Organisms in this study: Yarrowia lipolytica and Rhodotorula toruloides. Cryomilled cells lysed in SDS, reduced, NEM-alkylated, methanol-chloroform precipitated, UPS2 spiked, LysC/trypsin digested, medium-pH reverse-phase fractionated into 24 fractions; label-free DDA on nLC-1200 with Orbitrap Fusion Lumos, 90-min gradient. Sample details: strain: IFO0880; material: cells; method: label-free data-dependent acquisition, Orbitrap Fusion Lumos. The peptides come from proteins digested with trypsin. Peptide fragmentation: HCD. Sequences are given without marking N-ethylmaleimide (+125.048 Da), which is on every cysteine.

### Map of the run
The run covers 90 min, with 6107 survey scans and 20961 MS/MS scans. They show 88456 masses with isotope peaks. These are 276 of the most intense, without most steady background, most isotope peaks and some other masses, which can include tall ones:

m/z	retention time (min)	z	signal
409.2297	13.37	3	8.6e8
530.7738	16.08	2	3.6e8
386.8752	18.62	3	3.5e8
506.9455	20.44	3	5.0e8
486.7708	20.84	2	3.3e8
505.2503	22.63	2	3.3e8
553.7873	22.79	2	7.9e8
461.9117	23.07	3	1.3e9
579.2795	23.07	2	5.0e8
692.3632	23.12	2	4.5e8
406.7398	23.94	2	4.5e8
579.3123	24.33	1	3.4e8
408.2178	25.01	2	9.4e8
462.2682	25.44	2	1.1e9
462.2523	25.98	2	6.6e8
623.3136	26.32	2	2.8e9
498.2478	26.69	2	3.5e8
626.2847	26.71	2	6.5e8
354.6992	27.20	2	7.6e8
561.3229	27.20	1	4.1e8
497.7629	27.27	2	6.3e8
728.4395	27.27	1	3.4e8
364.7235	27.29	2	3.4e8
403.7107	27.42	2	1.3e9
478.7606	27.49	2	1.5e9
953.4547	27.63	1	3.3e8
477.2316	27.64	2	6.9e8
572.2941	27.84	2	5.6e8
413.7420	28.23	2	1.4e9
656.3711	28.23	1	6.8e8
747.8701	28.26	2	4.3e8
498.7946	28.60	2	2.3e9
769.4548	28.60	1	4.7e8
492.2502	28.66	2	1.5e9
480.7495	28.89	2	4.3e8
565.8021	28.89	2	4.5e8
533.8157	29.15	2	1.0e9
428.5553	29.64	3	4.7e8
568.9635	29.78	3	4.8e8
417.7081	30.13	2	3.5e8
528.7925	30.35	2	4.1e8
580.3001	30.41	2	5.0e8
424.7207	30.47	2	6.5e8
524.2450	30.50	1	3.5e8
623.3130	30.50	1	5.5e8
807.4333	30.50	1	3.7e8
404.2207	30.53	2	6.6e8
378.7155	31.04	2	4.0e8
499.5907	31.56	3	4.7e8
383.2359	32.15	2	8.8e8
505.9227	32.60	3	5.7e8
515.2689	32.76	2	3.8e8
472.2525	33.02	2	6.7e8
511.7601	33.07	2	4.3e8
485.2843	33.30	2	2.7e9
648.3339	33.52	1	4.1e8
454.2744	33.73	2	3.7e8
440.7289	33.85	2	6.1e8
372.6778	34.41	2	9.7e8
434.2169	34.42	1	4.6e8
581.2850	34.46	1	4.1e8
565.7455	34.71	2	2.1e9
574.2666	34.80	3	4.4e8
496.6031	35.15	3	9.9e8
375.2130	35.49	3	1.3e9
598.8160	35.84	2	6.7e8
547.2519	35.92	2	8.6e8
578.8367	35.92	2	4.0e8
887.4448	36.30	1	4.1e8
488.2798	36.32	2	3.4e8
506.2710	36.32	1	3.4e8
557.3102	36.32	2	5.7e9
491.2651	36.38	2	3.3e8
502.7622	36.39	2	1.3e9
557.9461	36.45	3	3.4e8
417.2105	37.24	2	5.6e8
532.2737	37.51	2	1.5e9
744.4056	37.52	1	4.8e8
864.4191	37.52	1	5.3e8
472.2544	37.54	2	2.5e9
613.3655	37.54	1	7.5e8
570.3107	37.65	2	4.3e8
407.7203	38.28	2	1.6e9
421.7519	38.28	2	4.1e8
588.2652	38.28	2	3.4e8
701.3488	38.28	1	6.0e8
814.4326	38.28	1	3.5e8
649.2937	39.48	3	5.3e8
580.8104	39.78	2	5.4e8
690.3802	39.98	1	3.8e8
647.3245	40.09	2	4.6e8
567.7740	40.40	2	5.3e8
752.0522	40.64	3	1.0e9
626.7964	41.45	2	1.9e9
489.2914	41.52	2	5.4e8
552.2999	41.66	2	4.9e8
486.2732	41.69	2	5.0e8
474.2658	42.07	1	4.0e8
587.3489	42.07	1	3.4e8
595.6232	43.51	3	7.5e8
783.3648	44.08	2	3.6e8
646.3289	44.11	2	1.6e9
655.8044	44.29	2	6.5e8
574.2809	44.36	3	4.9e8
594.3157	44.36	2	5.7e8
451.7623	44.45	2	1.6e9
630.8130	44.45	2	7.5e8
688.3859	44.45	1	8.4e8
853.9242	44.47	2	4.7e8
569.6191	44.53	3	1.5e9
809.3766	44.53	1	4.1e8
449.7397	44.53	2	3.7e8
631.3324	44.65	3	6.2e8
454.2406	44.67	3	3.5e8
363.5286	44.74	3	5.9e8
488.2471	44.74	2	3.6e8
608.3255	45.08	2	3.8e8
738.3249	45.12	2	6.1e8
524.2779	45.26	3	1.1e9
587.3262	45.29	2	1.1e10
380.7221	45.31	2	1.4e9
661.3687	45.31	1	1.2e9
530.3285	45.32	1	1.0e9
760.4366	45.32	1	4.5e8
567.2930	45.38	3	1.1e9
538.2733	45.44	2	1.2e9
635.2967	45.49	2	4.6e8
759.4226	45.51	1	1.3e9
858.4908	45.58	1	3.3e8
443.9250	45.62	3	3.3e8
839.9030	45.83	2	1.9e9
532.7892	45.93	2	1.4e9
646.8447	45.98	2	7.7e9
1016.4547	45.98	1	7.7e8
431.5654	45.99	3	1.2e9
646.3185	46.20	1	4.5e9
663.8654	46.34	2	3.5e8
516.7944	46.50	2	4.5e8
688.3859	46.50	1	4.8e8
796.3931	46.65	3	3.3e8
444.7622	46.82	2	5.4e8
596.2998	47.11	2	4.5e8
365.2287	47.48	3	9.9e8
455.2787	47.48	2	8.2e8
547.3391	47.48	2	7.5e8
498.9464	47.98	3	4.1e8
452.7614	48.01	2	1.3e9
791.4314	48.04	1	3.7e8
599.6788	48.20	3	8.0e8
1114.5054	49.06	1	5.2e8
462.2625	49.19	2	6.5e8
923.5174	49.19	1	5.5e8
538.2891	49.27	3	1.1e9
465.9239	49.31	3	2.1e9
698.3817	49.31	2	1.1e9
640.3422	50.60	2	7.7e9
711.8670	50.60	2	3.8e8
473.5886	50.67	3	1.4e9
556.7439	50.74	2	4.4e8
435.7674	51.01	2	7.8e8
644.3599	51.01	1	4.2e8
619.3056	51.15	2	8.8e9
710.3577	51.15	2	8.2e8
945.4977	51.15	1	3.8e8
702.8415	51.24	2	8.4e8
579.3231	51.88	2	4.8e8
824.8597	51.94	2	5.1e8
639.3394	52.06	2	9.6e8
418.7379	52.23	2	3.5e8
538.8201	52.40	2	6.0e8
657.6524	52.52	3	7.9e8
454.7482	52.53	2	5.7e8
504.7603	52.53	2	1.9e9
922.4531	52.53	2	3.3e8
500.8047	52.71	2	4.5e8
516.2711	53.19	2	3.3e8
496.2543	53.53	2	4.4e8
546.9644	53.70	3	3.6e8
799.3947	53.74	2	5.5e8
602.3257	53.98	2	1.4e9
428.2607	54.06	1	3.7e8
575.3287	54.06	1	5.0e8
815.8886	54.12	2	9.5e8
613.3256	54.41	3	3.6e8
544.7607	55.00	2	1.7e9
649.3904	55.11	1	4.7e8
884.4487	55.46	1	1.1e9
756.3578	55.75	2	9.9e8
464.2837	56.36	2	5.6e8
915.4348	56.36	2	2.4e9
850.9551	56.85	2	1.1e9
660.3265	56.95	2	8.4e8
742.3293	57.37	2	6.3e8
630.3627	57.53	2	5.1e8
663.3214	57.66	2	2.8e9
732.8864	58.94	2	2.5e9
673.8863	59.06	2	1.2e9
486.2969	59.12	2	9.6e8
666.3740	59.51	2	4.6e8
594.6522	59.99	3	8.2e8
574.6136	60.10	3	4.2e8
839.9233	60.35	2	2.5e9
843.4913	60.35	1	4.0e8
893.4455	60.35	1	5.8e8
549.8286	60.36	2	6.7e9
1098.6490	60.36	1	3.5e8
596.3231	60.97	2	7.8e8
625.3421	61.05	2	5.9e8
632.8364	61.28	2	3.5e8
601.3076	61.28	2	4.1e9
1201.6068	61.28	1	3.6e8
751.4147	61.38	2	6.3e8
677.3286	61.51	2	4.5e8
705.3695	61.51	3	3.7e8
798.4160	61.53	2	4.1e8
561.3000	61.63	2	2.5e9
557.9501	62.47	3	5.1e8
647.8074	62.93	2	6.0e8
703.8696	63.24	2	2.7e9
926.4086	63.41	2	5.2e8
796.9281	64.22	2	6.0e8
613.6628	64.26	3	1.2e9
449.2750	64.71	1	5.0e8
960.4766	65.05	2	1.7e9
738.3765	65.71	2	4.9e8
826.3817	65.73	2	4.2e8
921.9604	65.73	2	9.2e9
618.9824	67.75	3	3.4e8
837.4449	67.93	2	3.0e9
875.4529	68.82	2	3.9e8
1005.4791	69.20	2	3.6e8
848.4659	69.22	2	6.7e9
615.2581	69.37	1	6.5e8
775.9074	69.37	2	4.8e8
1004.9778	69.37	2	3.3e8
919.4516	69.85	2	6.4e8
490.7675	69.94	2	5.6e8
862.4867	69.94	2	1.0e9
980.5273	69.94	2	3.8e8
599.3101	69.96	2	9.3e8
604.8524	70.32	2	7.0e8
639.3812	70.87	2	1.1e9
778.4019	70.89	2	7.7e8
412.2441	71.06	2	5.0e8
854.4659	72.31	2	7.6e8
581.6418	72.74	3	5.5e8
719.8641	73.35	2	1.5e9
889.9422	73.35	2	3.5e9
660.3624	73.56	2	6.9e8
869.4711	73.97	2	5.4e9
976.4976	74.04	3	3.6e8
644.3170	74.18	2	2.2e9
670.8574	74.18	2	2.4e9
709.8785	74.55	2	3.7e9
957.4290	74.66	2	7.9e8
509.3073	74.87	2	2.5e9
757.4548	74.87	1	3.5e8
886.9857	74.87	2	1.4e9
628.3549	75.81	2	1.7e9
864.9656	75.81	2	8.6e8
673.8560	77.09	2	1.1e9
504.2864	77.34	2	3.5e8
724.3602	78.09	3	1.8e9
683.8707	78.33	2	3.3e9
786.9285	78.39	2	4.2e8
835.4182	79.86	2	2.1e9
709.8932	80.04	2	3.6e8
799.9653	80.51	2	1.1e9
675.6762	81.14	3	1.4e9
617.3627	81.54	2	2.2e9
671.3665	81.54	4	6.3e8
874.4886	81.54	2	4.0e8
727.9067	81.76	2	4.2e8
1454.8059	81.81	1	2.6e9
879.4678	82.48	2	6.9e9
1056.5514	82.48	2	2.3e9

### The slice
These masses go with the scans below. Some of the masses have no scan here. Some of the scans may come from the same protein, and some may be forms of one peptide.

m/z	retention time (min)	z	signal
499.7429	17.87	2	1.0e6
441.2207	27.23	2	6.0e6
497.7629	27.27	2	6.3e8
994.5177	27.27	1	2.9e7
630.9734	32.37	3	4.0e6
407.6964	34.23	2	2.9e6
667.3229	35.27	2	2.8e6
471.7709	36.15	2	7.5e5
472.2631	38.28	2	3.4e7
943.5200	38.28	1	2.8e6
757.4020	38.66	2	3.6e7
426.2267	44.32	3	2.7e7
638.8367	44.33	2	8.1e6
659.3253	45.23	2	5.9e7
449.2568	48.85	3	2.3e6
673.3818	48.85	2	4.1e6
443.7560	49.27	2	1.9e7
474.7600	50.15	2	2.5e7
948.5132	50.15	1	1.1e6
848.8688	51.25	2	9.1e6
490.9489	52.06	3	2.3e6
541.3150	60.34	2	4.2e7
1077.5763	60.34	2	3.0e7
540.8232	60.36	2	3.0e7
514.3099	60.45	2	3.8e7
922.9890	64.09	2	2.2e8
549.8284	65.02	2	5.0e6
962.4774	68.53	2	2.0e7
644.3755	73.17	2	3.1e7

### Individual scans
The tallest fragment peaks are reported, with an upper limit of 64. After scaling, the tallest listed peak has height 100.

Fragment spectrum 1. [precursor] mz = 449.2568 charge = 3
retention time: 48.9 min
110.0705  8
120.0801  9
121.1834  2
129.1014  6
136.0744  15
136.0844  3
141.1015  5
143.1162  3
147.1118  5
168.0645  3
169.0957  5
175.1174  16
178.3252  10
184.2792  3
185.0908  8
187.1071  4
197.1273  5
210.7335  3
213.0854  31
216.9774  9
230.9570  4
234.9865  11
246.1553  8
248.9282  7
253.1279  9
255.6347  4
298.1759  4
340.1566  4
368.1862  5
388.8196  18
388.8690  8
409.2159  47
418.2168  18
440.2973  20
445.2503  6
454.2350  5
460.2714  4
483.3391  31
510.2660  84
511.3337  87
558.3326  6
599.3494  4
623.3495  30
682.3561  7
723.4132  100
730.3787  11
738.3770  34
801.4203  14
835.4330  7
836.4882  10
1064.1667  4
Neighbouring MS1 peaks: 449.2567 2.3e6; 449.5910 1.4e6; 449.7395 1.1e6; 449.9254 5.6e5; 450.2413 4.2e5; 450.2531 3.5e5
Sequences that fit:
- RILGAPDITYAR [high, 99%]
Fragment ions: 136.07 (imm Y) | 141.10 (int(AP-CO)) | 169.10 (int(AP)) | 175.12 (y(1)) | 185.09 (int(PD-CO)) | 213.09 (int(PD)) | 246.16 (y(2)) | 255.63 (y(4)(2+)) | 409.22 (y(3)) | 418.22 (y(7)(2+)) | 440.30 (b(4)) | 460.27 (b(9)-H2O(2+)) | 483.34 (a(5)) | 510.27 (y(4)) | 511.33 (b(5)) | 623.35 (y(5)) | 723.41 (b(7)) | 738.38 (y(6)) | 835.43 (y(7))

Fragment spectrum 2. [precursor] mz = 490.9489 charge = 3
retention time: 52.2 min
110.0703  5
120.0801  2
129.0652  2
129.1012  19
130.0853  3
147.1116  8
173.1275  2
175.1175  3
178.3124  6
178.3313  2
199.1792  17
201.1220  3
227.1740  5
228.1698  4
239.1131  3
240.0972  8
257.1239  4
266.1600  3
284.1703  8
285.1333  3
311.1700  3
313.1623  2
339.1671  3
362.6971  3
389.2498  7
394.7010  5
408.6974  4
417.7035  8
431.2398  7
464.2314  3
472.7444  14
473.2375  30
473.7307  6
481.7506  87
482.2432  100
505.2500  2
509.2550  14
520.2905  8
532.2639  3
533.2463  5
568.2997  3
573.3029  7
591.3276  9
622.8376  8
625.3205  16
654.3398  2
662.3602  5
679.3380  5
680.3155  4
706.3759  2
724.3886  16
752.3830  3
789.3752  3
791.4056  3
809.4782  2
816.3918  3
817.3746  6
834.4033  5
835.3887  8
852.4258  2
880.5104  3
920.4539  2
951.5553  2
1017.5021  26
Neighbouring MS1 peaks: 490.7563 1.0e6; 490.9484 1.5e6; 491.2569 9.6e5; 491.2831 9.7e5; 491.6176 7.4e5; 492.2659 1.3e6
Sequences that fit:
- LIVKPEQ(deam)AAMTIR [high, 99%]
Fragment ions: 175.12 (y(1)) | 199.18 (a(2)) | 227.17 (b(2)) | 389.25 (y(3)) | 509.26 (y(9)(2+)) | 520.29 (y(4)) | 573.30 (y(10)(2+)) | 591.33 (y(5)) | 622.84 (y(11)(2+)) | 662.36 (y(6)) | 791.41 (y(7)) | 809.48 (b(7)) | 880.51 (b(8)) | 920.45 (y(8)) | 951.56 (b(9)) | 1017.50 (y(9))

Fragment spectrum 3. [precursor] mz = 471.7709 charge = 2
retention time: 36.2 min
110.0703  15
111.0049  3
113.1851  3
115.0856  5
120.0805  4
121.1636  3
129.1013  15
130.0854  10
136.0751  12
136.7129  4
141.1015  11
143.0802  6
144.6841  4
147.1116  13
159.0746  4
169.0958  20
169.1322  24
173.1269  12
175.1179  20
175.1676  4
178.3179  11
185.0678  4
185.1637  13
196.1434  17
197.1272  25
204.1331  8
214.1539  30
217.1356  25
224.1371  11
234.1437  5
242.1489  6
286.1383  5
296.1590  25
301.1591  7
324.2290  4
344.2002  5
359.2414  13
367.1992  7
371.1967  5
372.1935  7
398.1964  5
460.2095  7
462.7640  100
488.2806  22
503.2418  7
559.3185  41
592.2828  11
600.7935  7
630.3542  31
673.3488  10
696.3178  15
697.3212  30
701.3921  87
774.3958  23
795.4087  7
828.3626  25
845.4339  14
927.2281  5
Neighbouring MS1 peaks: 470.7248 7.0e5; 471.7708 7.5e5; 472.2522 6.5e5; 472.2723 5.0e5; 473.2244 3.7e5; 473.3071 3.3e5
Sequences that fit:
- QIAAAEALR [high, 99%]
Fragment ions: 115.09 (int(AA-CO)) | 143.08 (int(AA)) | 175.12 (y(1)) | 214.15 (a(2)) | 224.14 (b(2)-H2O) | 242.15 (b(2)) | 296.16 (b(3)-NH3) | 359.24 (y(3)) | 367.20 (b(4)-NH3) | 462.76 (p-H2O(2+)) | 488.28 (y(4)) | 559.32 (y(5)) | 630.35 (y(6)) | 701.39 (y(7))

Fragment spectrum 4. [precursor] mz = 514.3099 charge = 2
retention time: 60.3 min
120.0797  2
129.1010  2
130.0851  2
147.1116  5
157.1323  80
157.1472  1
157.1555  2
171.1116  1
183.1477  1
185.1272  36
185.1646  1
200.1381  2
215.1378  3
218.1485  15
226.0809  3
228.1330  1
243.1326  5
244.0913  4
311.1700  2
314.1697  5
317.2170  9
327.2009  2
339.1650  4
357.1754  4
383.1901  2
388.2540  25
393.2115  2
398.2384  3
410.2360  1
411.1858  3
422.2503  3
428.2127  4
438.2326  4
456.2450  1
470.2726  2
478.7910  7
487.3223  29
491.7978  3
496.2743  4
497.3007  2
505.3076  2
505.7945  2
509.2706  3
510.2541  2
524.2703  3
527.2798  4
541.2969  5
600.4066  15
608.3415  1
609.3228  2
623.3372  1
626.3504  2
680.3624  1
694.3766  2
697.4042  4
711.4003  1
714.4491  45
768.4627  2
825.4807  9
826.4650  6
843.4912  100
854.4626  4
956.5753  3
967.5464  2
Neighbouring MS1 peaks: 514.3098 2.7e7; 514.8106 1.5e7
Sequences that fit:
- ALENLVAVAK [high, 99%]
Fragment ions: 129.10 (y(1)-H2O) | 130.09 (y(1)-NH3) | 147.11 (y(1)) | 157.13 (a(2)) | 171.11 (int(VA)) | 185.13 (b(2)) | 200.14 (y(2)-H2O) | 215.14 (int(LE-CO)) | 218.15 (y(2)) | 226.08 (int(EN-H2O)) | 228.13 (int(NL)) | 243.13 (int(LE)) | 244.09 (int(EN)) | 314.17 (b(3)) | 317.22 (y(3)) | 327.20 (int(NLV)) | 339.17 (int(LEN-H2O)) | 357.18 (int(LEN)) | 388.25 (y(4)) | 398.24 (int(NLVA)) | 411.19 (b(4)-NH3) | 422.25 (y(8)(2+)) | 428.21 (b(4)) | 456.25 (int(ENLV)) | 470.27 (y(9)-NH3(2+)) | 478.79 (y(9)(2+)) | 487.32 (y(5)) | 505.31 (p-H2O(2+)) | 505.79 (p-NH3(2+)) | 524.27 (b(5)-NH3) | 541.30 (b(5)) | 600.41 (y(6)) | 623.34 (b(6)-NH3) | 694.38 (b(7)-NH3) | 711.40 (b(7)) | 714.45 (y(7)) | 825.48 (y(8)-H2O) | 826.47 (y(8)-NH3) | 843.49 (y(8)) | 956.58 (y(9))

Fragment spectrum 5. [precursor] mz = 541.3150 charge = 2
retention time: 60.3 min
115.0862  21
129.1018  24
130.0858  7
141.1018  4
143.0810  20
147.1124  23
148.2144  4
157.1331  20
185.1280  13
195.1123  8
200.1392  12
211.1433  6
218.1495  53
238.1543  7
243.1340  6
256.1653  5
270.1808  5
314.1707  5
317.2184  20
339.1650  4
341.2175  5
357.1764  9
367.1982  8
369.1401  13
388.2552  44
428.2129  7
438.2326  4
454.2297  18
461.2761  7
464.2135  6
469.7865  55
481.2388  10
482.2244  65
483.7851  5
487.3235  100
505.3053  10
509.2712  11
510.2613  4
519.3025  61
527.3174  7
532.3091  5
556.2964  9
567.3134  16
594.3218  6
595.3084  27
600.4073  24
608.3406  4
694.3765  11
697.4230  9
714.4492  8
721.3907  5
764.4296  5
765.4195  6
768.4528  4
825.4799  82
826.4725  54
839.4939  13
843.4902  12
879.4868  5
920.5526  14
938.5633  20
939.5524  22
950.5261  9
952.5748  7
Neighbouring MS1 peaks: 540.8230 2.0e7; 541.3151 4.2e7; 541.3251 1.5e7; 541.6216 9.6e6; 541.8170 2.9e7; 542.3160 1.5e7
Compared with scan 4, the neutral mass is about 54.01 Da heavier. The peaks in common include that scan's y(1), y(2), y(3), y(4), y(5) and y(6). Shifted by that mass: scan 4's b(4) to 482.22 (b(5) here), b(5) to 595.31 (b(6) here), b(7) to 765.42 (b(8) here).
Sequences that fit:
- AALEN(-nh3)LVAVAK [medium, 70%]
Fragment ions: 115.09 (a(2)) | 129.10 (y(1)-H2O) | 130.09 (y(1)-NH3) | 143.08 (b(2)) | 147.11 (y(1)) | 157.13 (int(AL-CO)) | 185.13 (int(AL)) | 200.14 (y(2)-H2O) | 218.15 (y(2)) | 238.15 (b(3)-H2O) | 243.13 (int(LE)) | 256.17 (b(3)) | 270.18 (int(VAV)) | 314.17 (int(ALE)) | 317.22 (y(3)) | 341.22 (int(VAVA)) | 367.20 (b(4)-H2O) | 388.26 (y(4)) | 454.23 (a(5)) | 461.28 (y(9)-H2O(2+)) | 464.21 (b(5)-H2O) | 482.22 (b(5)) | 487.32 (y(5)) | 532.31 (p-H2O(2+)) | 567.31 (a(6)) | 595.31 (b(6)) | 600.41 (y(6)) | 694.38 (b(7)) | 697.42 (y(7)) | 765.42 (b(8)) | 826.47 (y(8)) | 939.55 (y(9))

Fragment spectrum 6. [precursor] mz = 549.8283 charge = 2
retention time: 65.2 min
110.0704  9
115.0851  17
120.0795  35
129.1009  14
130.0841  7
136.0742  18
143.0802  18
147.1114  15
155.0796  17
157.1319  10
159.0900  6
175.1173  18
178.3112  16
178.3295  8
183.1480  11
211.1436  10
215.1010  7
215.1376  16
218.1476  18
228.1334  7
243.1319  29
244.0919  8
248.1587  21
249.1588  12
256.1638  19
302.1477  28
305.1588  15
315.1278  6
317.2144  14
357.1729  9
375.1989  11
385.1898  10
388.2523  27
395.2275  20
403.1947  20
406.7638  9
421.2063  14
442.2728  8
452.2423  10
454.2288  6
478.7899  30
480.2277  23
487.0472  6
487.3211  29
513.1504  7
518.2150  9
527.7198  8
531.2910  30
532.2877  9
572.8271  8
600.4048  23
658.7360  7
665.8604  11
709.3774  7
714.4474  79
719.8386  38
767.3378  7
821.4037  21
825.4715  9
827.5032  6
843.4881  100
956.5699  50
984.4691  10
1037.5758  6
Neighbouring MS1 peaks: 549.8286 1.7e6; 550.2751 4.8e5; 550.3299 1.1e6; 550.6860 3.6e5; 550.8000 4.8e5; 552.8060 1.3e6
Relative to scan 4, this peptide measures about 71.04 Da heavier. The peaks in common include scan 4's y(3), y(4), y(5), y(6), y(7), y(8), y(9) and y(9)(2+). Moved by the same mass: scan 4's b(2) to 256.16 (b(3) here).
Sequences that fit:
- AALENLVAVAK [high, 99%]
Fragment ions: 115.09 (a(2)) | 129.10 (y(1)-H2O) | 130.08 (y(1)-NH3) | 143.08 (b(2)) | 147.11 (y(1)) | 215.14 (int(LE-CO)) | 218.15 (y(2)) | 228.13 (int(NL)) | 243.13 (int(LE)) | 244.09 (int(EN)) | 256.16 (b(3)) | 317.21 (y(3)) | 357.17 (int(LEN)) | 388.25 (y(4)) | 478.79 (y(9)(2+)) | 487.32 (y(5)) | 600.40 (y(6)) | 714.45 (y(7)) | 825.47 (y(8)-H2O) | 843.49 (y(8)) | 956.57 (y(9))

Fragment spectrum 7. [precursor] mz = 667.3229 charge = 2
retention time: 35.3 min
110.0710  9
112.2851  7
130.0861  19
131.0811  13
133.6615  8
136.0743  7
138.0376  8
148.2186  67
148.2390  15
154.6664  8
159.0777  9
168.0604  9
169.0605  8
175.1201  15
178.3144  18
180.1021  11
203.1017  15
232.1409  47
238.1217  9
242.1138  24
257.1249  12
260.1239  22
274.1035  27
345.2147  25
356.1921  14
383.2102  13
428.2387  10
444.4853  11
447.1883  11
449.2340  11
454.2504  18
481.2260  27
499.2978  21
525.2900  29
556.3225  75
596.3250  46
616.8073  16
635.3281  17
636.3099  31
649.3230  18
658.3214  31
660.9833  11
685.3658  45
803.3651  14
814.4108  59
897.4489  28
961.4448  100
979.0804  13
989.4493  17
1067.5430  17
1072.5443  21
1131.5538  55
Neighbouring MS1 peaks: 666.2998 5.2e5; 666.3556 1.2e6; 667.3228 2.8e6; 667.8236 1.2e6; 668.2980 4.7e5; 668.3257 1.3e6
Sequences that fit:
- TTGIM(ox)EEGPGIGR [high, 99%]
Fragment ions: 131.08 (int(TG-CO)) | 159.08 (int(TG)) | 175.12 (y(1)) | 203.10 (b(2)) | 232.14 (y(2)) | 242.11 (b(3)-H2O) | 260.12 (b(3)) | 481.23 (y(9)(2+)) | 499.30 (y(5)) | 556.32 (y(6)) | 616.81 (y(12)(2+)) | 635.33 (p-CH4SO(2+)) | 658.32 (p-H2O(2+)) | 685.37 (y(7)) | 814.41 (y(8)) | 897.45 (y(9)-CH4SO) | 961.44 (y(9)) | 1131.55 (y(11))

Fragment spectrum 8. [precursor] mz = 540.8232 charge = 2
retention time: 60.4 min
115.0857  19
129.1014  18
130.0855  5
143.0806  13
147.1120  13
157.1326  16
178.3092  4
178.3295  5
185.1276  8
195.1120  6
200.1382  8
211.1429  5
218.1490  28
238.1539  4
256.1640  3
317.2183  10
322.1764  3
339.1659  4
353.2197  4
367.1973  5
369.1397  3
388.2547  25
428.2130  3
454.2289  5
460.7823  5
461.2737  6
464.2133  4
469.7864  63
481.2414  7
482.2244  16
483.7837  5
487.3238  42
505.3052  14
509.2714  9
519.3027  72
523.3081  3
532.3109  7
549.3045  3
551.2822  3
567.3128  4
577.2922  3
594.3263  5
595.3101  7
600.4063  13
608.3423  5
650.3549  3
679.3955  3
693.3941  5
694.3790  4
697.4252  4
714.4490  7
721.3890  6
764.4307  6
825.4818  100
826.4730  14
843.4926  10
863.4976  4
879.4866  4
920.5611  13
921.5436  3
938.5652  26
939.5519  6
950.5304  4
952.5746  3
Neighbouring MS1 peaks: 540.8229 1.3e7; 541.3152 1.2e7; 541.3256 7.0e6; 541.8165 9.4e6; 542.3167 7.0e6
Relative to scan 6, this peptide measures about 18.01 Da lighter. Recurring here: that scan's b(3), y(1), y(2), y(3), y(4), y(5), y(6) and y(7). Shifted by that mass, divided by the ion's charge: that scan's y(8) to 825.48, y(9) to 938.57, y(9)(2+) to 469.79.
Sequences that fit:
- AALE(-h2o)NLVAVAK [fairly high, 85%]
Fragment ions: 115.09 (a(2)) | 129.10 (y(1)-H2O) | 130.09 (y(1)-NH3) | 143.08 (b(2)) | 147.11 (y(1)) | 157.13 (int(AL-CO)) | 185.13 (int(AL)) | 200.14 (y(2)-H2O) | 218.15 (y(2)) | 238.15 (b(3)-H2O) | 256.16 (b(3)) | 317.22 (y(3)) | 339.17 (int(LE(-h2o)N)) | 367.20 (b(4)) | 388.25 (y(4)) | 460.78 (y(9)-H2O(2+)) | 461.27 (y(9)-NH3(2+)) | 464.21 (b(5)-NH3) | 469.79 (y(9)(2+)) | 481.24 (b(5)) | 487.32 (y(5)) | 505.31 (y(10)(2+)) | 532.31 (p-NH3(2+)) | 577.29 (b(6)-NH3) | 594.33 (b(6)) | 600.41 (y(6)) | 693.39 (b(7)) | 697.43 (y(7)-NH3) | 714.45 (y(7)) | 764.43 (b(8)) | 825.48 (y(8)) | 863.50 (b(9)) | 920.56 (y(9)-H2O) | 921.54 (y(9)-NH3) | 938.57 (y(9))

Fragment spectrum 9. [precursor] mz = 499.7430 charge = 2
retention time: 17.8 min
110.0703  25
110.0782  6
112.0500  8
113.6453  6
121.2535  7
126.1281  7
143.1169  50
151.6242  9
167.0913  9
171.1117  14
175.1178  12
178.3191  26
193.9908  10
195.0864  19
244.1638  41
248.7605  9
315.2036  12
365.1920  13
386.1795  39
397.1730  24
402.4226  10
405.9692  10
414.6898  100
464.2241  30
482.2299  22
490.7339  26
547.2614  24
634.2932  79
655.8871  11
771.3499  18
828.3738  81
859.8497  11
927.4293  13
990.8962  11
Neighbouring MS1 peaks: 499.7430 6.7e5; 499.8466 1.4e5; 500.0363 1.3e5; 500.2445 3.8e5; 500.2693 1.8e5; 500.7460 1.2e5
Sequences that fit:
- AVGHSWGER [high, 99%]
Fragment ions: 110.07 (imm H) | 143.12 (a(2)) | 167.09 (int(GH-CO)) | 171.11 (b(2)) | 175.12 (y(1)) | 195.09 (int(GH)) | 365.19 (b(4)) | 386.18 (y(6)(2+)) | 414.69 (y(7)(2+)) | 464.22 (y(8)(2+)) | 490.73 (p-H2O(2+)) | 547.26 (y(4)) | 634.29 (y(5)) | 771.35 (y(6)) | 828.37 (y(7))

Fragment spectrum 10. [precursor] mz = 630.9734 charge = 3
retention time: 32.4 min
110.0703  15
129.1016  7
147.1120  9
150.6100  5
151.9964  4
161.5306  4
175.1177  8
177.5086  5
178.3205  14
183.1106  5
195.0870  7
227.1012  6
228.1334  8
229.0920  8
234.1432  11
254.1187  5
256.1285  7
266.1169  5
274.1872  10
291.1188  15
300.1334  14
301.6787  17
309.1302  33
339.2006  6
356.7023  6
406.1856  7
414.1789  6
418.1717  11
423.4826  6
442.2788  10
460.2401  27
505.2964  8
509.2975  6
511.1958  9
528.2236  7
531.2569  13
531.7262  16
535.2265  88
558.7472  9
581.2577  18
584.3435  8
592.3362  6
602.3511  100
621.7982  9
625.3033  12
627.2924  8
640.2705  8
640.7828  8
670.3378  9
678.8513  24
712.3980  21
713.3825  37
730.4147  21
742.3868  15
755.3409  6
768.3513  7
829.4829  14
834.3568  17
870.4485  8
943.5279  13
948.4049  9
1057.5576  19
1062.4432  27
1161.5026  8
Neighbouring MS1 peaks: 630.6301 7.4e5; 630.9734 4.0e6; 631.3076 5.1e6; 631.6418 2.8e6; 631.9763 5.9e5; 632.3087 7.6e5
Sequences that fit:
- HGNPEPW(ox)NNVQPGTLSK [medium, 65%]
- HGNPEP(ox)WNNVQPGTLSK [very low, 5%]
Fragment ions for the first candidate: 110.07 (imm H) | 129.10 (y(1)-H2O) | 147.11 (y(1)) | 195.09 (b(2)) | 227.10 (int(PE)) | 228.13 (int(VQ)) | 229.09 (int(NN)) | 234.14 (y(2)) | 256.13 (int(PGT)) | 291.12 (b(3)-H2O) | 300.13 (int(PW(ox))) | 301.68 (y(6)(2+)) | 309.13 (b(3)) | 356.70 (y(7)-H2O(2+)) | 406.19 (b(4)) | 414.18 (int(PW(ox)N)) | 505.30 (y(5)) | 528.22 (int(PW(ox)NN)) | 531.73 (b(9)(2+)) | 535.23 (b(5)) | 581.26 (b(10)(2+)) | 584.34 (y(6)-H2O) | 602.35 (y(6)) | 621.80 (y(11)-NH3(2+)) | 625.30 (p-NH3(3+)) | 627.29 (int(PW(ox)NNV)) | 640.27 (int(PEPW(ox)N)) | 670.34 (y(12)-NH3(2+)) | 678.85 (y(12)(2+)) | 712.40 (y(7)-H2O) | 713.38 (y(7)-NH3) | 730.41 (y(7)) | 829.48 (y(8)) | 834.36 (b(7)) | 943.53 (y(9)) | 948.40 (b(8)) | 1057.56 (y(10)) | 1062.44 (b(9)) | 1161.50 (b(10))

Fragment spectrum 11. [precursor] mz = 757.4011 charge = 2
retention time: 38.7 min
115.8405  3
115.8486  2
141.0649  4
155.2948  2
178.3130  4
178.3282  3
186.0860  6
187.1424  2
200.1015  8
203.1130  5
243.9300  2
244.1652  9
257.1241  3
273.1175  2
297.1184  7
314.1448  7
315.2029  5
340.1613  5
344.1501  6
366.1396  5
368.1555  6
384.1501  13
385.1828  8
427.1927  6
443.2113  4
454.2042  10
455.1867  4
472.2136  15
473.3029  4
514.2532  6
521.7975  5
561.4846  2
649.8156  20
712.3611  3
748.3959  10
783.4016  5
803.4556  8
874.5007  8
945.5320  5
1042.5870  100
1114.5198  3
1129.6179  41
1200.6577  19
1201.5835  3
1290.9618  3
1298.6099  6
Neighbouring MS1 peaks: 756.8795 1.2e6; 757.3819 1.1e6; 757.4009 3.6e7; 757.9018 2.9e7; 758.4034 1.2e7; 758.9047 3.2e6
Sequences that fit:
- GGAQASPAATSAAAAAIK [fairly high, 90%]
Fragment ions: 186.09 (b(3)) | 200.10 (int(AQ)) | 257.12 (int(GAQ)) | 297.12 (b(4)-NH3) | 314.14 (b(4)) | 368.16 (b(5)-NH3) | 385.18 (b(5)) | 454.20 (b(6)-H2O) | 455.19 (b(6)-NH3) | 472.21 (b(6)) | 473.30 (y(5)) | 521.80 (y(12)(2+)) | 748.40 (p-H2O(2+)) | 803.46 (y(9)) | 874.50 (y(10)) | 945.53 (y(11)) | 1042.59 (y(12)) | 1129.62 (y(13)) | 1200.66 (y(14))

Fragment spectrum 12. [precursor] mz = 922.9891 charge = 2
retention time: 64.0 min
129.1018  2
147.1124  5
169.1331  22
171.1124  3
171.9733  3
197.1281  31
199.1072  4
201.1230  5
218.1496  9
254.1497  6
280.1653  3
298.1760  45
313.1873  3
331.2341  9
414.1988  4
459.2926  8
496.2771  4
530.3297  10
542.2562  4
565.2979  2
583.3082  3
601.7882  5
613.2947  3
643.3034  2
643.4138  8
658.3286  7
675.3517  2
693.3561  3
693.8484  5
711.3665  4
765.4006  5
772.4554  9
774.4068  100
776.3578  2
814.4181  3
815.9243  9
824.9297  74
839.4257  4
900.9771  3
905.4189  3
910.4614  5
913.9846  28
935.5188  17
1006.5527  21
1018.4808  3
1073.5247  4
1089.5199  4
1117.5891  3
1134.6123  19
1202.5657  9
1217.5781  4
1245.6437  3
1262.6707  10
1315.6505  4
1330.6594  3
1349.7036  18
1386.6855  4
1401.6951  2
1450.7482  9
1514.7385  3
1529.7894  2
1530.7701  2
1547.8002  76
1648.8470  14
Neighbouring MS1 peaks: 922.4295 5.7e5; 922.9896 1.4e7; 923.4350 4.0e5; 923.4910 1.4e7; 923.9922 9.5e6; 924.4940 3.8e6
Sequences that fit:
- PVTPTSQQAYELAQLAK [high, 99%]
Fragment ions: 129.10 (y(1)-H2O) | 147.11 (y(1)) | 169.13 (a(2)) | 171.11 (int(TP-CO)) | 197.13 (b(2)) | 199.11 (int(TP)) | 201.12 (y(2)-NH3) | 218.15 (y(2)) | 280.17 (b(3)-H2O) | 298.18 (b(3)) | 313.19 (int(LAQ)) | 331.23 (y(3)) | 414.20 (int(PTSQ)) | 459.29 (y(4)) | 496.28 (b(5)) | 530.33 (y(5)) | 542.26 (int(PTSQQ)) | 565.30 (b(6)-H2O) | 583.31 (b(6)) | 613.29 (int(PTSQQA)) | 643.41 (y(6)) | 675.35 (y(12)(2+)) | 693.36 (b(7)-H2O) | 711.37 (b(7)) | 765.40 (y(14)-H2O(2+)) | 772.46 (y(7)) | 774.41 (y(14)(2+)) | 815.92 (y(15)-H2O(2+)) | 824.93 (y(15)(2+)) | 839.43 (b(8)) | 910.46 (b(9)) | 913.98 (p-H2O(2+)) | 935.52 (y(8)) | 1006.55 (y(9)) | 1073.52 (b(10)) | 1117.59 (y(10)-NH3) | 1134.61 (y(10)) | 1202.57 (b(11)) | 1245.64 (y(11)-NH3) | 1262.67 (y(11)) | 1315.65 (b(12)) | 1349.70 (y(12)) | 1386.69 (b(13)) | 1450.75 (y(13)) | 1514.74 (b(14)) | 1529.79 (y(14)-H2O) | 1530.77 (y(14)-NH3) | 1547.80 (y(14)) | 1648.85 (y(15))

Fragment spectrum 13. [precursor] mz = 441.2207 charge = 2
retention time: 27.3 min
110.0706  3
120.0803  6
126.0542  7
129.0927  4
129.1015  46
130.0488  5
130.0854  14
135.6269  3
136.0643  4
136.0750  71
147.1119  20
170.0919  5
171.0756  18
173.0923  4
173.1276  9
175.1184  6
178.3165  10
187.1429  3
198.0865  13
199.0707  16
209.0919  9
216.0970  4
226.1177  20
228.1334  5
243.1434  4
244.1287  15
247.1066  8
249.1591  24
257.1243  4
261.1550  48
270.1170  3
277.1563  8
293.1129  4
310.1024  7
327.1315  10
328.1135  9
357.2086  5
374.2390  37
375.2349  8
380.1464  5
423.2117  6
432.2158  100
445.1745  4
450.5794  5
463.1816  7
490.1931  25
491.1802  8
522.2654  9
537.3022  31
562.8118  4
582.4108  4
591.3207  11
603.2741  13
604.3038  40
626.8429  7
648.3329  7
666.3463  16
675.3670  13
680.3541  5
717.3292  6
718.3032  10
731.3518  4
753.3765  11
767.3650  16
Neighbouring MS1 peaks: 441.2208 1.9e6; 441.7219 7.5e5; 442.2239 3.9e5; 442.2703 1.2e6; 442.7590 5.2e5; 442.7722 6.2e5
Sequences that fit:
- QSEYLNK [high, 99%]
Fragment ions: 129.10 (y(1)-H2O) | 130.09 (y(1)-NH3) | 136.08 (imm Y) | 147.11 (y(1)) | 198.09 (b(2)-H2O) | 199.07 (b(2)-NH3) | 216.10 (b(2)) | 228.13 (int(LN)) | 243.14 (y(2)-H2O) | 244.13 (y(2)-NH3) | 249.16 (int(YL-CO)) | 261.16 (y(2)) | 277.16 (int(YL)) | 293.11 (int(EY)) | 327.13 (b(3)-H2O) | 328.11 (b(3)-NH3) | 357.21 (y(3)-NH3) | 374.24 (y(3)) | 380.15 (int(SEY)) | 432.22 (p-H2O(2+)) | 490.19 (b(4)-H2O) | 491.18 (b(4)-NH3) | 537.30 (y(4)) | 603.27 (b(5)-H2O) | 648.33 (y(5)-H2O) | 666.35 (y(5)) | 718.30 (b(6)-NH3) | 753.38 (y(6))

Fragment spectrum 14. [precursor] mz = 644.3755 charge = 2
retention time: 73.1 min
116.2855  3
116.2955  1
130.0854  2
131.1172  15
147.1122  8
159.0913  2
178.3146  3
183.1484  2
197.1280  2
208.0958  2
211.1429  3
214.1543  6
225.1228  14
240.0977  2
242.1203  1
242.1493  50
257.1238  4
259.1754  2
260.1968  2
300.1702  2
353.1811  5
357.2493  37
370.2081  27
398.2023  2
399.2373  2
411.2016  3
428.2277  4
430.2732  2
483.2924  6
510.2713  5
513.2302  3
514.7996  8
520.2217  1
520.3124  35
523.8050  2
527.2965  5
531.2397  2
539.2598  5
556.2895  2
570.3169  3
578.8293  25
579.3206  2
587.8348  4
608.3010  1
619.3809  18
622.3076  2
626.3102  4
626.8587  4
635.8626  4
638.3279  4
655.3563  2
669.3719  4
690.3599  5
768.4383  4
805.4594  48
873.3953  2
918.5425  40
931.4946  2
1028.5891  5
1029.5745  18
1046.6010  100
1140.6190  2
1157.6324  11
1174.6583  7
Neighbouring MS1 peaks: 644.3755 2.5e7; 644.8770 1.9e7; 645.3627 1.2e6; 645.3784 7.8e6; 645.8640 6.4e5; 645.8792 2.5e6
Sequences that fit:
- IQQLWVYPIK [high, 99%]
Fragment ions: 130.09 (y(1)-NH3) | 147.11 (y(1)) | 159.09 (imm W) | 183.15 (int(PI-CO)) | 211.14 (int(PI)) | 214.15 (a(2)) | 225.12 (b(2)-NH3) | 242.15 (b(2)) | 257.12 (int(QQ)) | 260.20 (y(2)) | 300.17 (int(LW)) | 353.18 (b(3)-NH3) | 357.25 (y(3)) | 370.21 (b(3)) | 399.24 (int(LWV)) | 428.23 (int(QLW)) | 483.29 (b(4)) | 520.31 (y(4)) | 523.81 (y(8)(2+)) | 527.30 (int(QLWV)) | 556.29 (int(QQLW)) | 579.32 (y(9)-NH3(2+)) | 587.83 (y(9)(2+)) | 619.38 (y(5)) | 635.86 (p-NH3(2+)) | 669.37 (b(5)) | 768.44 (b(6)) | 805.46 (y(6)) | 918.54 (y(7)) | 931.49 (b(7)) | 1029.57 (y(8)-NH3) | 1046.60 (y(8)) | 1157.63 (y(9)-NH3) | 1174.66 (y(9))

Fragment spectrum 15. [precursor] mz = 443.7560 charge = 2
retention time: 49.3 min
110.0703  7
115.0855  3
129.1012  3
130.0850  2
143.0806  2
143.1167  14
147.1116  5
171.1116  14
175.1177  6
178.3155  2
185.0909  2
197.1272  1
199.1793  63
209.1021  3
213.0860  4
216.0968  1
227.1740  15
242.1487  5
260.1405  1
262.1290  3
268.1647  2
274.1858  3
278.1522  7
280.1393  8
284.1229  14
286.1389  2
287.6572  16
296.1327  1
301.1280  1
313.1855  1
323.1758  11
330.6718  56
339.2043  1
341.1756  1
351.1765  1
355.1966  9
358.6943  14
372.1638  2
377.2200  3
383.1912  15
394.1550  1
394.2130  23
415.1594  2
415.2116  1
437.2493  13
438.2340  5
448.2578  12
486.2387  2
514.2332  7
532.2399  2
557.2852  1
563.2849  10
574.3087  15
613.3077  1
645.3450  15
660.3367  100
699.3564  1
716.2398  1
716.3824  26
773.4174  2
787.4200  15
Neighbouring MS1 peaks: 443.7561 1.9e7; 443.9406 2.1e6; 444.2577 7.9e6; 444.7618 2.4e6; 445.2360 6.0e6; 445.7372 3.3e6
Sequences that fit:
- LLPDAVMK [high, 99%]
Fragment ions: 129.10 (y(1)-H2O) | 130.09 (y(1)-NH3) | 143.12 (int(AV-CO)) | 147.11 (y(1)) | 171.11 (int(AV)) | 185.09 (int(PD-CO)) | 199.18 (a(2)) | 213.09 (int(PD)) | 227.17 (b(2)) | 260.14 (y(2)-H2O) | 278.15 (y(2)) | 284.12 (int(PDA)) | 286.14 (int(DAV)) | 330.67 (y(6)(2+)) | 377.22 (y(3)) | 383.19 (int(PDAV)) | 448.26 (y(4)) | 514.23 (int(PDAVM)) | 563.28 (y(5)) | 660.34 (y(6)) | 773.42 (y(7))

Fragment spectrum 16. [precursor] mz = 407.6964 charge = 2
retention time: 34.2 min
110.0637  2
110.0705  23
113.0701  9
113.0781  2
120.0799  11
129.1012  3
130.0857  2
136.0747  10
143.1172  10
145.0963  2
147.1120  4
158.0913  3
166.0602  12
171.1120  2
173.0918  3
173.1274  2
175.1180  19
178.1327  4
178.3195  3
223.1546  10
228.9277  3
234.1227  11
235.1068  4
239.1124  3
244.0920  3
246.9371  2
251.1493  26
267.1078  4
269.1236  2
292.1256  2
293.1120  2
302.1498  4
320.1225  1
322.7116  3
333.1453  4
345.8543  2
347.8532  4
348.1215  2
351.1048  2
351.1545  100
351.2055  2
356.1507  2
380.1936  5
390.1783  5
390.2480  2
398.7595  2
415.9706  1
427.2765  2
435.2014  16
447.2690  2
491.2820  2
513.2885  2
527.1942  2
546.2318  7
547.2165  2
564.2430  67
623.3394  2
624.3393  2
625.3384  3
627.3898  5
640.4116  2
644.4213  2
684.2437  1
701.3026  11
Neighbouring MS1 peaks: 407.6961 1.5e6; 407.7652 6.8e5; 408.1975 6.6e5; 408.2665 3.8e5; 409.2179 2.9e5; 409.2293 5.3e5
Sequences that fit: no peptide assigned

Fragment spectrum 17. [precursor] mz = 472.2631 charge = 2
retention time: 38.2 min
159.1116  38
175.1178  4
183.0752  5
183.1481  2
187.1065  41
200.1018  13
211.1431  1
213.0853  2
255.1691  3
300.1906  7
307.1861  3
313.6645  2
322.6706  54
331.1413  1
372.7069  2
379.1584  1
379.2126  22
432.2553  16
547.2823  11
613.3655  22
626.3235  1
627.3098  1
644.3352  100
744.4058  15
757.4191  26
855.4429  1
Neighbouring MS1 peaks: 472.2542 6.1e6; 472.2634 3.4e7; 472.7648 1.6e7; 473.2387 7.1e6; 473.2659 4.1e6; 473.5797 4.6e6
Sequences that fit:
- SVLPDGTVR [high, 99%]
Fragment ions: 159.11 (a(2)) | 175.12 (y(1)) | 183.15 (int(LP-CO)) | 187.11 (b(2)) | 211.14 (int(LP)) | 213.09 (int(PD)) | 300.19 (b(3)) | 313.66 (y(6)-H2O(2+)) | 322.67 (y(6)(2+)) | 379.21 (y(7)(2+)) | 432.26 (y(4)) | 547.28 (y(5)) | 626.32 (y(6)-H2O) | 627.31 (y(6)-NH3) | 644.34 (y(6)) | 757.42 (y(7))

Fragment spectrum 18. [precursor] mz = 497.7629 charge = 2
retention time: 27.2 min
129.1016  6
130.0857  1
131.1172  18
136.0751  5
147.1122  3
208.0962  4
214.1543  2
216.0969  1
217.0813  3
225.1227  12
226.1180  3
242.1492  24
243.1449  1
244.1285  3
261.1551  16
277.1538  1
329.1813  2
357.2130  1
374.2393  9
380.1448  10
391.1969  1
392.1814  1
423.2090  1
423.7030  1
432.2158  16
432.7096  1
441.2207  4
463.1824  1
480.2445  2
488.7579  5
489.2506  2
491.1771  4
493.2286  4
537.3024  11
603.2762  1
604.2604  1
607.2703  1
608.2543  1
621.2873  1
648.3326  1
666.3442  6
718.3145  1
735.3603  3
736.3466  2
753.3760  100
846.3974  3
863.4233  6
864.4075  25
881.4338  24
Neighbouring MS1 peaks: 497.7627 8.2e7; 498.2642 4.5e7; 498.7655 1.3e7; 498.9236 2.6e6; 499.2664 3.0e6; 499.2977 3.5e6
Against scan 13, this peptide measures about 113.08 Da heavier. The two peak together, so the shorter may have broken off the longer in the ion source. Recurring here: that scan's y(1), y(2), y(3), y(4), y(5) and y(6). Moved by the same mass: that scan's b(2) to 329.18 (b(3) here).
Sequences that fit:
- IQSEYLNK [high, 99%]
Fragment ions: 129.10 (y(1)-H2O) | 130.09 (y(1)-NH3) | 136.08 (imm Y) | 147.11 (y(1)) | 214.15 (a(2)) | 216.10 (int(QS)) | 217.08 (int(SE)) | 225.12 (b(2)-NH3) | 242.15 (b(2)) | 243.14 (y(2)-H2O) | 244.13 (y(2)-NH3) | 261.16 (y(2)) | 277.15 (int(YL)) | 329.18 (b(3)) | 357.21 (y(3)-NH3) | 374.24 (y(3)) | 380.14 (int(SEY)) | 391.20 (int(YLN)) | 432.22 (y(7)-H2O(2+)) | 432.71 (y(7)-NH3(2+)) | 441.22 (y(7)(2+)) | 488.76 (p-H2O(2+)) | 489.25 (p-NH3(2+)) | 493.23 (int(SEYL)) | 537.30 (y(4)) | 603.28 (b(5)-H2O) | 604.26 (b(5)-NH3) | 621.29 (b(5)) | 648.33 (y(5)-H2O) | 666.34 (y(5)) | 735.36 (y(6)-H2O) | 736.35 (y(6)-NH3) | 753.38 (y(6)) | 863.42 (y(7)-H2O) | 864.41 (y(7)-NH3) | 881.43 (y(7))

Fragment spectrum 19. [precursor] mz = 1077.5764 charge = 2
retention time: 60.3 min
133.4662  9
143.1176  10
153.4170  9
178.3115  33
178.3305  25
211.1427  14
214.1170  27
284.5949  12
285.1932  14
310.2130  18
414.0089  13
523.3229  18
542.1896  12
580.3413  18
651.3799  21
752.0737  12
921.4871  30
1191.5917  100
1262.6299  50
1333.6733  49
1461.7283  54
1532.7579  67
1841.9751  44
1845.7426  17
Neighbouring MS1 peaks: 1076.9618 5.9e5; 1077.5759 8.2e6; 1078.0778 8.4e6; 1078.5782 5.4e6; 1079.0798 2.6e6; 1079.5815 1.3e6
Sequences that fit:
- AAAVPLVAGAAAPVASTSTSGTAGR [fairly high, 90%]
Fragment ions: 211.14 (int(PL)) | 214.12 (b(3)) | 310.21 (int(VPL)) | 523.32 (b(6)) | 921.49 (y(21)(2+)) | 1191.59 (y(13)) | 1262.63 (y(14)) | 1333.67 (y(15)) | 1461.73 (y(17)) | 1532.76 (y(18)) | 1841.98 (y(21))

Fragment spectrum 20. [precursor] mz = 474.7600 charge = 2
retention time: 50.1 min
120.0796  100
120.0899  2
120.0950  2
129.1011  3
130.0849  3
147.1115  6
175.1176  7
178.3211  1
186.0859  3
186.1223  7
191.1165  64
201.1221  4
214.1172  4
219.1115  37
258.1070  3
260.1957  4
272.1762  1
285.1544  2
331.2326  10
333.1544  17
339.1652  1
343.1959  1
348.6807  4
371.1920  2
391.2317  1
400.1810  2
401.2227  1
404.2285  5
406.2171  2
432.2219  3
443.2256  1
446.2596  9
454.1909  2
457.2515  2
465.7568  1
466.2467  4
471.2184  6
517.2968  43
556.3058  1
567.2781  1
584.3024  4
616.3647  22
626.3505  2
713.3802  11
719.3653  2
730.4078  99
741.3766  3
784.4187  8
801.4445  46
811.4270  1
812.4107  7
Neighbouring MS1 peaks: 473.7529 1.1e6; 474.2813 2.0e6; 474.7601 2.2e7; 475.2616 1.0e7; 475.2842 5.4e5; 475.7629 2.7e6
Sequences that fit:
- FANVADALK [high, 99%]
Fragment ions: 120.08 (imm F) | 129.10 (y(1)-H2O) | 130.08 (y(1)-NH3) | 147.11 (y(1)) | 186.09 (int(AN)) | 186.12 (int(NV-CO)) | 191.12 (a(2)) | 214.12 (int(NV)) | 219.11 (b(2)) | 258.11 (int(ADA)) | 260.20 (y(2)) | 285.15 (int(ANV)) | 331.23 (y(3)) | 333.15 (b(3)) | 371.19 (int(ADAL)) | 400.18 (int(NVAD)) | 401.22 (y(8)(2+)) | 404.23 (a(4)) | 432.22 (b(4)) | 446.26 (y(4)) | 465.76 (p-H2O(2+)) | 466.25 (p-NH3(2+)) | 517.30 (y(5)) | 616.36 (y(6)) | 713.38 (y(7)-NH3) | 730.41 (y(7)) | 784.42 (y(8)-NH3) | 801.44 (y(8))

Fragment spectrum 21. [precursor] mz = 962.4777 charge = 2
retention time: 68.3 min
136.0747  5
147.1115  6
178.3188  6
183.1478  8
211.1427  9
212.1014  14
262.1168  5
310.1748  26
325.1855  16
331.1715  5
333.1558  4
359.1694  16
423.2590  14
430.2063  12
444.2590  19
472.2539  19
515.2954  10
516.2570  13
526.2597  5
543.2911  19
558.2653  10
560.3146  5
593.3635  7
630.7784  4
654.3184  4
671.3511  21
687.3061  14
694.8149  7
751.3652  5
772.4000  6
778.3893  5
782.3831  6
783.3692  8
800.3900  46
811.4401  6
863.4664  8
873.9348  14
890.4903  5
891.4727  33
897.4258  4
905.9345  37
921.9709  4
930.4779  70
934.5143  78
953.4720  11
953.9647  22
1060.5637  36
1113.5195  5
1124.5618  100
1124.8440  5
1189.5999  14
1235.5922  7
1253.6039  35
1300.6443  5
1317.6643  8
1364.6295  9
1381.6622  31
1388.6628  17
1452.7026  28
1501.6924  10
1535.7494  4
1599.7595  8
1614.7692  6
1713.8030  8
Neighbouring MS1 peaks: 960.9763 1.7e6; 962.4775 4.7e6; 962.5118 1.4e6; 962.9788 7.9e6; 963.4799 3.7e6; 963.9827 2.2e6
Sequences that fit:
- LPNFAQEPSEM(ox)AGLLYK [high, 99%]
Fragment ions: 136.07 (imm Y) | 147.11 (y(1)) | 183.15 (a(2)) | 211.14 (b(2)) | 212.10 (int(PN)) | 262.12 (int(NF)) | 310.17 (y(2)) | 325.19 (b(3)) | 333.16 (int(NFA)) | 359.17 (int(PNF)) | 423.26 (y(3)) | 430.21 (int(PNFA)) | 444.26 (a(4)) | 472.25 (b(4)) | 515.30 (a(5)) | 526.26 (b(5)-NH3) | 543.29 (b(5)) | 558.27 (int(PNFAQ)) | 593.36 (y(5)) | 654.32 (b(6)-NH3) | 671.35 (b(6)) | 687.31 (int(PNFAQE)) | 772.40 (a(7)) | 782.38 (b(7)-H2O) | 783.37 (b(7)-NH3) | 800.39 (b(7)) | 811.44 (y(7)) | 873.93 (y(16)-CH4SO(2+)) | 897.43 (y(16)-NH3(2+)) | 905.93 (y(16)(2+)) | 930.48 (p-CH4SO(2+)) | 953.47 (p-H2O(2+)) | 953.96 (p-NH3(2+)) | 1060.56 (y(10)-CH4SO) | 1113.52 (b(10)) | 1124.56 (y(10)) | 1189.60 (y(11)-CH4SO) | 1235.59 (y(11)-H2O) | 1253.60 (y(11)) | 1317.66 (y(12)-CH4SO) | 1364.63 (y(12)-NH3) | 1381.66 (y(12)) | 1452.70 (y(13)) | 1501.69 (b(14)) | 1599.76 (y(14)) | 1614.77 (b(15)) | 1713.80 (y(15))

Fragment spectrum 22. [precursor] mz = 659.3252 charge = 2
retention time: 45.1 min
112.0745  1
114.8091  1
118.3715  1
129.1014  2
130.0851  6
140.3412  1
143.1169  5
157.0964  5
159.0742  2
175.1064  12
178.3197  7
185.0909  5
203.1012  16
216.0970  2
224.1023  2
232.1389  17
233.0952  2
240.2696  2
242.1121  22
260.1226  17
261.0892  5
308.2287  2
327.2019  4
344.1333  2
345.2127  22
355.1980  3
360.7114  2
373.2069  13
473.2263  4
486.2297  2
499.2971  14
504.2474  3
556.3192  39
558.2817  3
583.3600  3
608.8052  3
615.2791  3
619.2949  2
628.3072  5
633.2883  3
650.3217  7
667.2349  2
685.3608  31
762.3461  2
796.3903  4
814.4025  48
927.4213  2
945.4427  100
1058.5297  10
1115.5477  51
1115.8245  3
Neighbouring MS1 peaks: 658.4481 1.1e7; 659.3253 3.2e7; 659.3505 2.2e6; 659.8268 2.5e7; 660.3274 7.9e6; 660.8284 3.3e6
Relative to scan 7, the neutral mass is about 16.00 Da lighter. Shared peaks include scan 7's b(2), b(3), y(2), y(5), y(6), y(7) and y(8). Moved by the same mass, divided by the ion's charge: that scan's y(9) to 945.44, y(9)(2+) to 473.23, y(11) to 1115.55, y(12)(2+) to 608.81.
Sequences that fit:
- TTGIMEEGPGIGR [high, 99%]
Fragment ions: 159.07 (int(TG)) | 175.11 (a(2)) | 185.09 (b(2)-H2O) | 203.10 (b(2)) | 232.14 (y(2)) | 233.10 (int(ME-CO)) | 242.11 (b(3)-H2O) | 260.12 (b(3)) | 261.09 (int(ME)) | 345.21 (a(4)) | 355.20 (b(4)-H2O) | 373.21 (b(4)) | 473.23 (y(9)(2+)) | 499.30 (y(5)) | 504.25 (b(5)) | 556.32 (y(6)) | 558.28 (y(11)(2+)) | 608.81 (y(12)(2+)) | 615.28 (b(6)-H2O) | 633.29 (b(6)) | 650.32 (p-H2O(2+)) | 685.36 (y(7)) | 796.39 (y(8)-H2O) | 814.40 (y(8)) | 945.44 (y(9)) | 1058.53 (y(10)) | 1115.55 (y(11))

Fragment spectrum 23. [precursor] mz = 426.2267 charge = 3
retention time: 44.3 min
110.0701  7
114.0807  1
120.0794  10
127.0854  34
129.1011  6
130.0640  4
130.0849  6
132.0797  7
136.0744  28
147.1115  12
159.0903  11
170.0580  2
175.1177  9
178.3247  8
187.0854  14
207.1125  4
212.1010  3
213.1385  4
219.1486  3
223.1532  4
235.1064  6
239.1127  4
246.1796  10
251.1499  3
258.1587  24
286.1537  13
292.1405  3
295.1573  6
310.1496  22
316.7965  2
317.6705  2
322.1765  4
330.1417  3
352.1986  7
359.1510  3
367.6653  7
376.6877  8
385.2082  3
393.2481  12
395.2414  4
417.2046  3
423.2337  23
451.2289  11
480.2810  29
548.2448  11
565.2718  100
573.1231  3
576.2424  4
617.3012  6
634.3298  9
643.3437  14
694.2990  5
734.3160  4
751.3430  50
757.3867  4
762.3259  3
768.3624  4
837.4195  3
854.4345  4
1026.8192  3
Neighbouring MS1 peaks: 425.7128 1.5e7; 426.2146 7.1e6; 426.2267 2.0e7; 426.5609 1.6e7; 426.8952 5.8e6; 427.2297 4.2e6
Sequences that fit:
- ATHIPNYSFVK [high, 99%]
Fragment ions: 110.07 (imm H) | 120.08 (imm F) | 129.10 (y(1)-H2O) | 130.08 (y(1)-NH3) | 136.07 (imm Y) | 147.11 (y(1)) | 246.18 (y(2)) | 292.14 (b(3)-H2O) | 310.15 (b(3)) | 317.67 (b(6)(2+)) | 322.18 (y(5)(2+)) | 352.20 (int(THI)) | 393.25 (y(3)) | 395.24 (a(4)) | 423.23 (b(4)) | 480.28 (y(4)) | 617.30 (b(6)-NH3) | 634.33 (b(6)) | 643.34 (y(5)) | 757.39 (y(6)) | 837.42 (y(7)-NH3) | 854.43 (y(7))

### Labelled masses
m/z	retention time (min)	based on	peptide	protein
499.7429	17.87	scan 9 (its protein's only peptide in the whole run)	AVGHSWGER	Nicotinamide N-methyltransferase (A0A0K3CBZ5) (rests on one peptide)
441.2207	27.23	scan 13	QSEYLNK	NADH dehydrogenase [ubiquinone] iron-sulfur protein 5 (A0A0K3CPN6)
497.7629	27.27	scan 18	IQSEYLNK	NADH dehydrogenase [ubiquinone] iron-sulfur protein 5 (A0A0K3CPN6)
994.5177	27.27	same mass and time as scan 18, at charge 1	IQSEYLNK	NADH dehydrogenase [ubiquinone] iron-sulfur protein 5 (A0A0K3CPN6)
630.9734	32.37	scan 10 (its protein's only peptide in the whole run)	HGNPEPW(ox)NNVQPGTLSK (uncertain)	NADH dehydrogenase [ubiquinone] 1 alpha subcomplex subunit 4 (A0A511K6Q5), if the peptide is right (rests on one peptide)
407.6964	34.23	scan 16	unknown	-
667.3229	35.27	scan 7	TTGIM(ox)EEGPGIGR	BY PROTMAP: gi|472585892|gb|EMS23434.1| Heat shock factor (HSF)-type transcription factor [Rhodosporidium toruloides NP11] gi|647395709|emb|CDR37350.1| RHTO0S02e13784g1_1 [Rhodosporidium toruloides] (A0A0K3CDQ5)
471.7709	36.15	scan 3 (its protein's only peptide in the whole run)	QIAAAEALR	Protein kinase domain-containing protein (A0A2T0A573) (rests on one peptide)
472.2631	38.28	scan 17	SVLPDGTVR	RHTO0S02e02388g1_1 (A0A061AP44)
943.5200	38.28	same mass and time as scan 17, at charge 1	SVLPDGTVR	RHTO0S02e02388g1_1 (A0A061AP44)
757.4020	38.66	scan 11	GGAQASPAATSAAAAAIK	BY PROTMAP: gi|472585892|gb|EMS23434.1| Heat shock factor (HSF)-type transcription factor [Rhodosporidium toruloides NP11] gi|647395709|emb|CDR37350.1| RHTO0S02e13784g1_1 [Rhodosporidium toruloides] (A0A0K3CDQ5)
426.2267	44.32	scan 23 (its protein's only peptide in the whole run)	ATHIPNYSFVK	Uridine kinase (A0A0K3C6A2) (rests on one peptide)
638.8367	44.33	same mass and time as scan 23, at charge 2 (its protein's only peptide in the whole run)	ATHIPNYSFVK	Uridine kinase (A0A0K3C6A2) (rests on one peptide)
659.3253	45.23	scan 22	TTGIMEEGPGIGR	BY PROTMAP: gi|472585892|gb|EMS23434.1| Heat shock factor (HSF)-type transcription factor [Rhodosporidium toruloides NP11] gi|647395709|emb|CDR37350.1| RHTO0S02e13784g1_1 [Rhodosporidium toruloides] (A0A0K3CDQ5)
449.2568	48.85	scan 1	RILGAPDITYAR	RHTO0S02e02388g1_1 (A0A061AP44)
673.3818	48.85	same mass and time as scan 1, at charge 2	RILGAPDITYAR	RHTO0S02e02388g1_1 (A0A061AP44)
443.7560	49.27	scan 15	LLPDAVMK	MOSC N-terminal beta barrel domain-domain containing protein (A0A2T0A0G5)
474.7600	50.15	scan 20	FANVADALK	FGENESH: predicted gene_1.392 protein (A0A0K3CBL4)
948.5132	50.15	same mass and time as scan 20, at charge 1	FANVADALK	FGENESH: predicted gene_1.392 protein (A0A0K3CBL4)
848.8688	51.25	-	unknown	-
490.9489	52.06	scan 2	LIVKPEQ(deam)AAMTIR	FGENESH: predicted gene_1.392 protein (A0A0K3CBL4)
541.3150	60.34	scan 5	AALEN(-nh3)LVAVAK (uncertain)	5-methyltetrahydropteroyltriglutamate--homocysteine S-methyltransferase (A0A2T0A131), if the peptide is right
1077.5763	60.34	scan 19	AAAVPLVAGAAAPVASTSTSGTAGR	BY PROTMAP: gi|472585892|gb|EMS23434.1| Heat shock factor (HSF)-type transcription factor [Rhodosporidium toruloides NP11] gi|647395709|emb|CDR37350.1| RHTO0S02e13784g1_1 [Rhodosporidium toruloides] (A0A0K3CDQ5)
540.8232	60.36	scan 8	AALE(-h2o)NLVAVAK	5-methyltetrahydropteroyltriglutamate--homocysteine S-methyltransferase (A0A2T0A131)
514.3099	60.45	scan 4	ALENLVAVAK	5-methyltetrahydropteroyltriglutamate--homocysteine S-methyltransferase (A0A2T0A131)
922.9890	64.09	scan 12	PVTPTSQQAYELAQLAK	FGENESH: predicted gene_1.392 protein (A0A0K3CBL4)
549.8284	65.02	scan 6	AALENLVAVAK	5-methyltetrahydropteroyltriglutamate--homocysteine S-methyltransferase (A0A2T0A131)
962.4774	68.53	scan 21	LPNFAQEPSEM(ox)AGLLYK	FGENESH: predicted gene_1.392 protein (A0A0K3CBL4)
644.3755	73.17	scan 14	IQQLWVYPIK	MOSC N-terminal beta barrel domain-domain containing protein (A0A2T0A0G5)

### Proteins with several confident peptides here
- Scans 1 and 17: 2 peptides of RHTO0S02e02388g1_1 (RHTO0S_02e02388g, A0A061AP44). These scans cover residues 43-51 and 68-79 of its 283 residues.
- Scans 2, 12, 20 and 21: 4 peptides of FGENESH: predicted gene_1.392 protein (FGENESH: predicted gene_1.392, A0A0K3CBL4). These scans cover residues 128-144, 315-331, 352-360 and 366-378 of its 395 residues.
- Scans 4, 6 and 8: 2 peptides of 5-methyltetrahydropteroyltriglutamate--homocysteine S-methyltransferase (AAT19DRAFT_9825, A0A2T0A131). These scans cover residues 750-760 of its 767 residues. Scan 5 may belong here too.
- Scans 7, 11, 19 and 22: 3 peptides of BY PROTMAP: gi|472585892|gb|EMS23434.1| Heat shock factor (HSF)-type transcription factor [Rhodosporidium toruloides NP11] gi|647395709|emb|CDR37350.1| RHTO0S02e13784g1_1 [Rhodosporidium toruloides] (FGENESH: predicted gene_5.91, A0A0K3CDQ5). These scans cover residues 500-512, 889-906 and 993-1017 of its 1345 residues.
- Scans 13 and 18: 2 peptides of NADH dehydrogenase [ubiquinone] iron-sulfur protein 5 (FGENESH: predicted gene_15.85, A0A0K3CPN6). These scans cover residues 57-64 of its 103 residues.
- Scans 14 and 15: 2 peptides of MOSC N-terminal beta barrel domain-domain containing protein (AAT19DRAFT_10347, A0A2T0A0G5). These scans cover residues 15-24 and 284-291 of its 347 residues.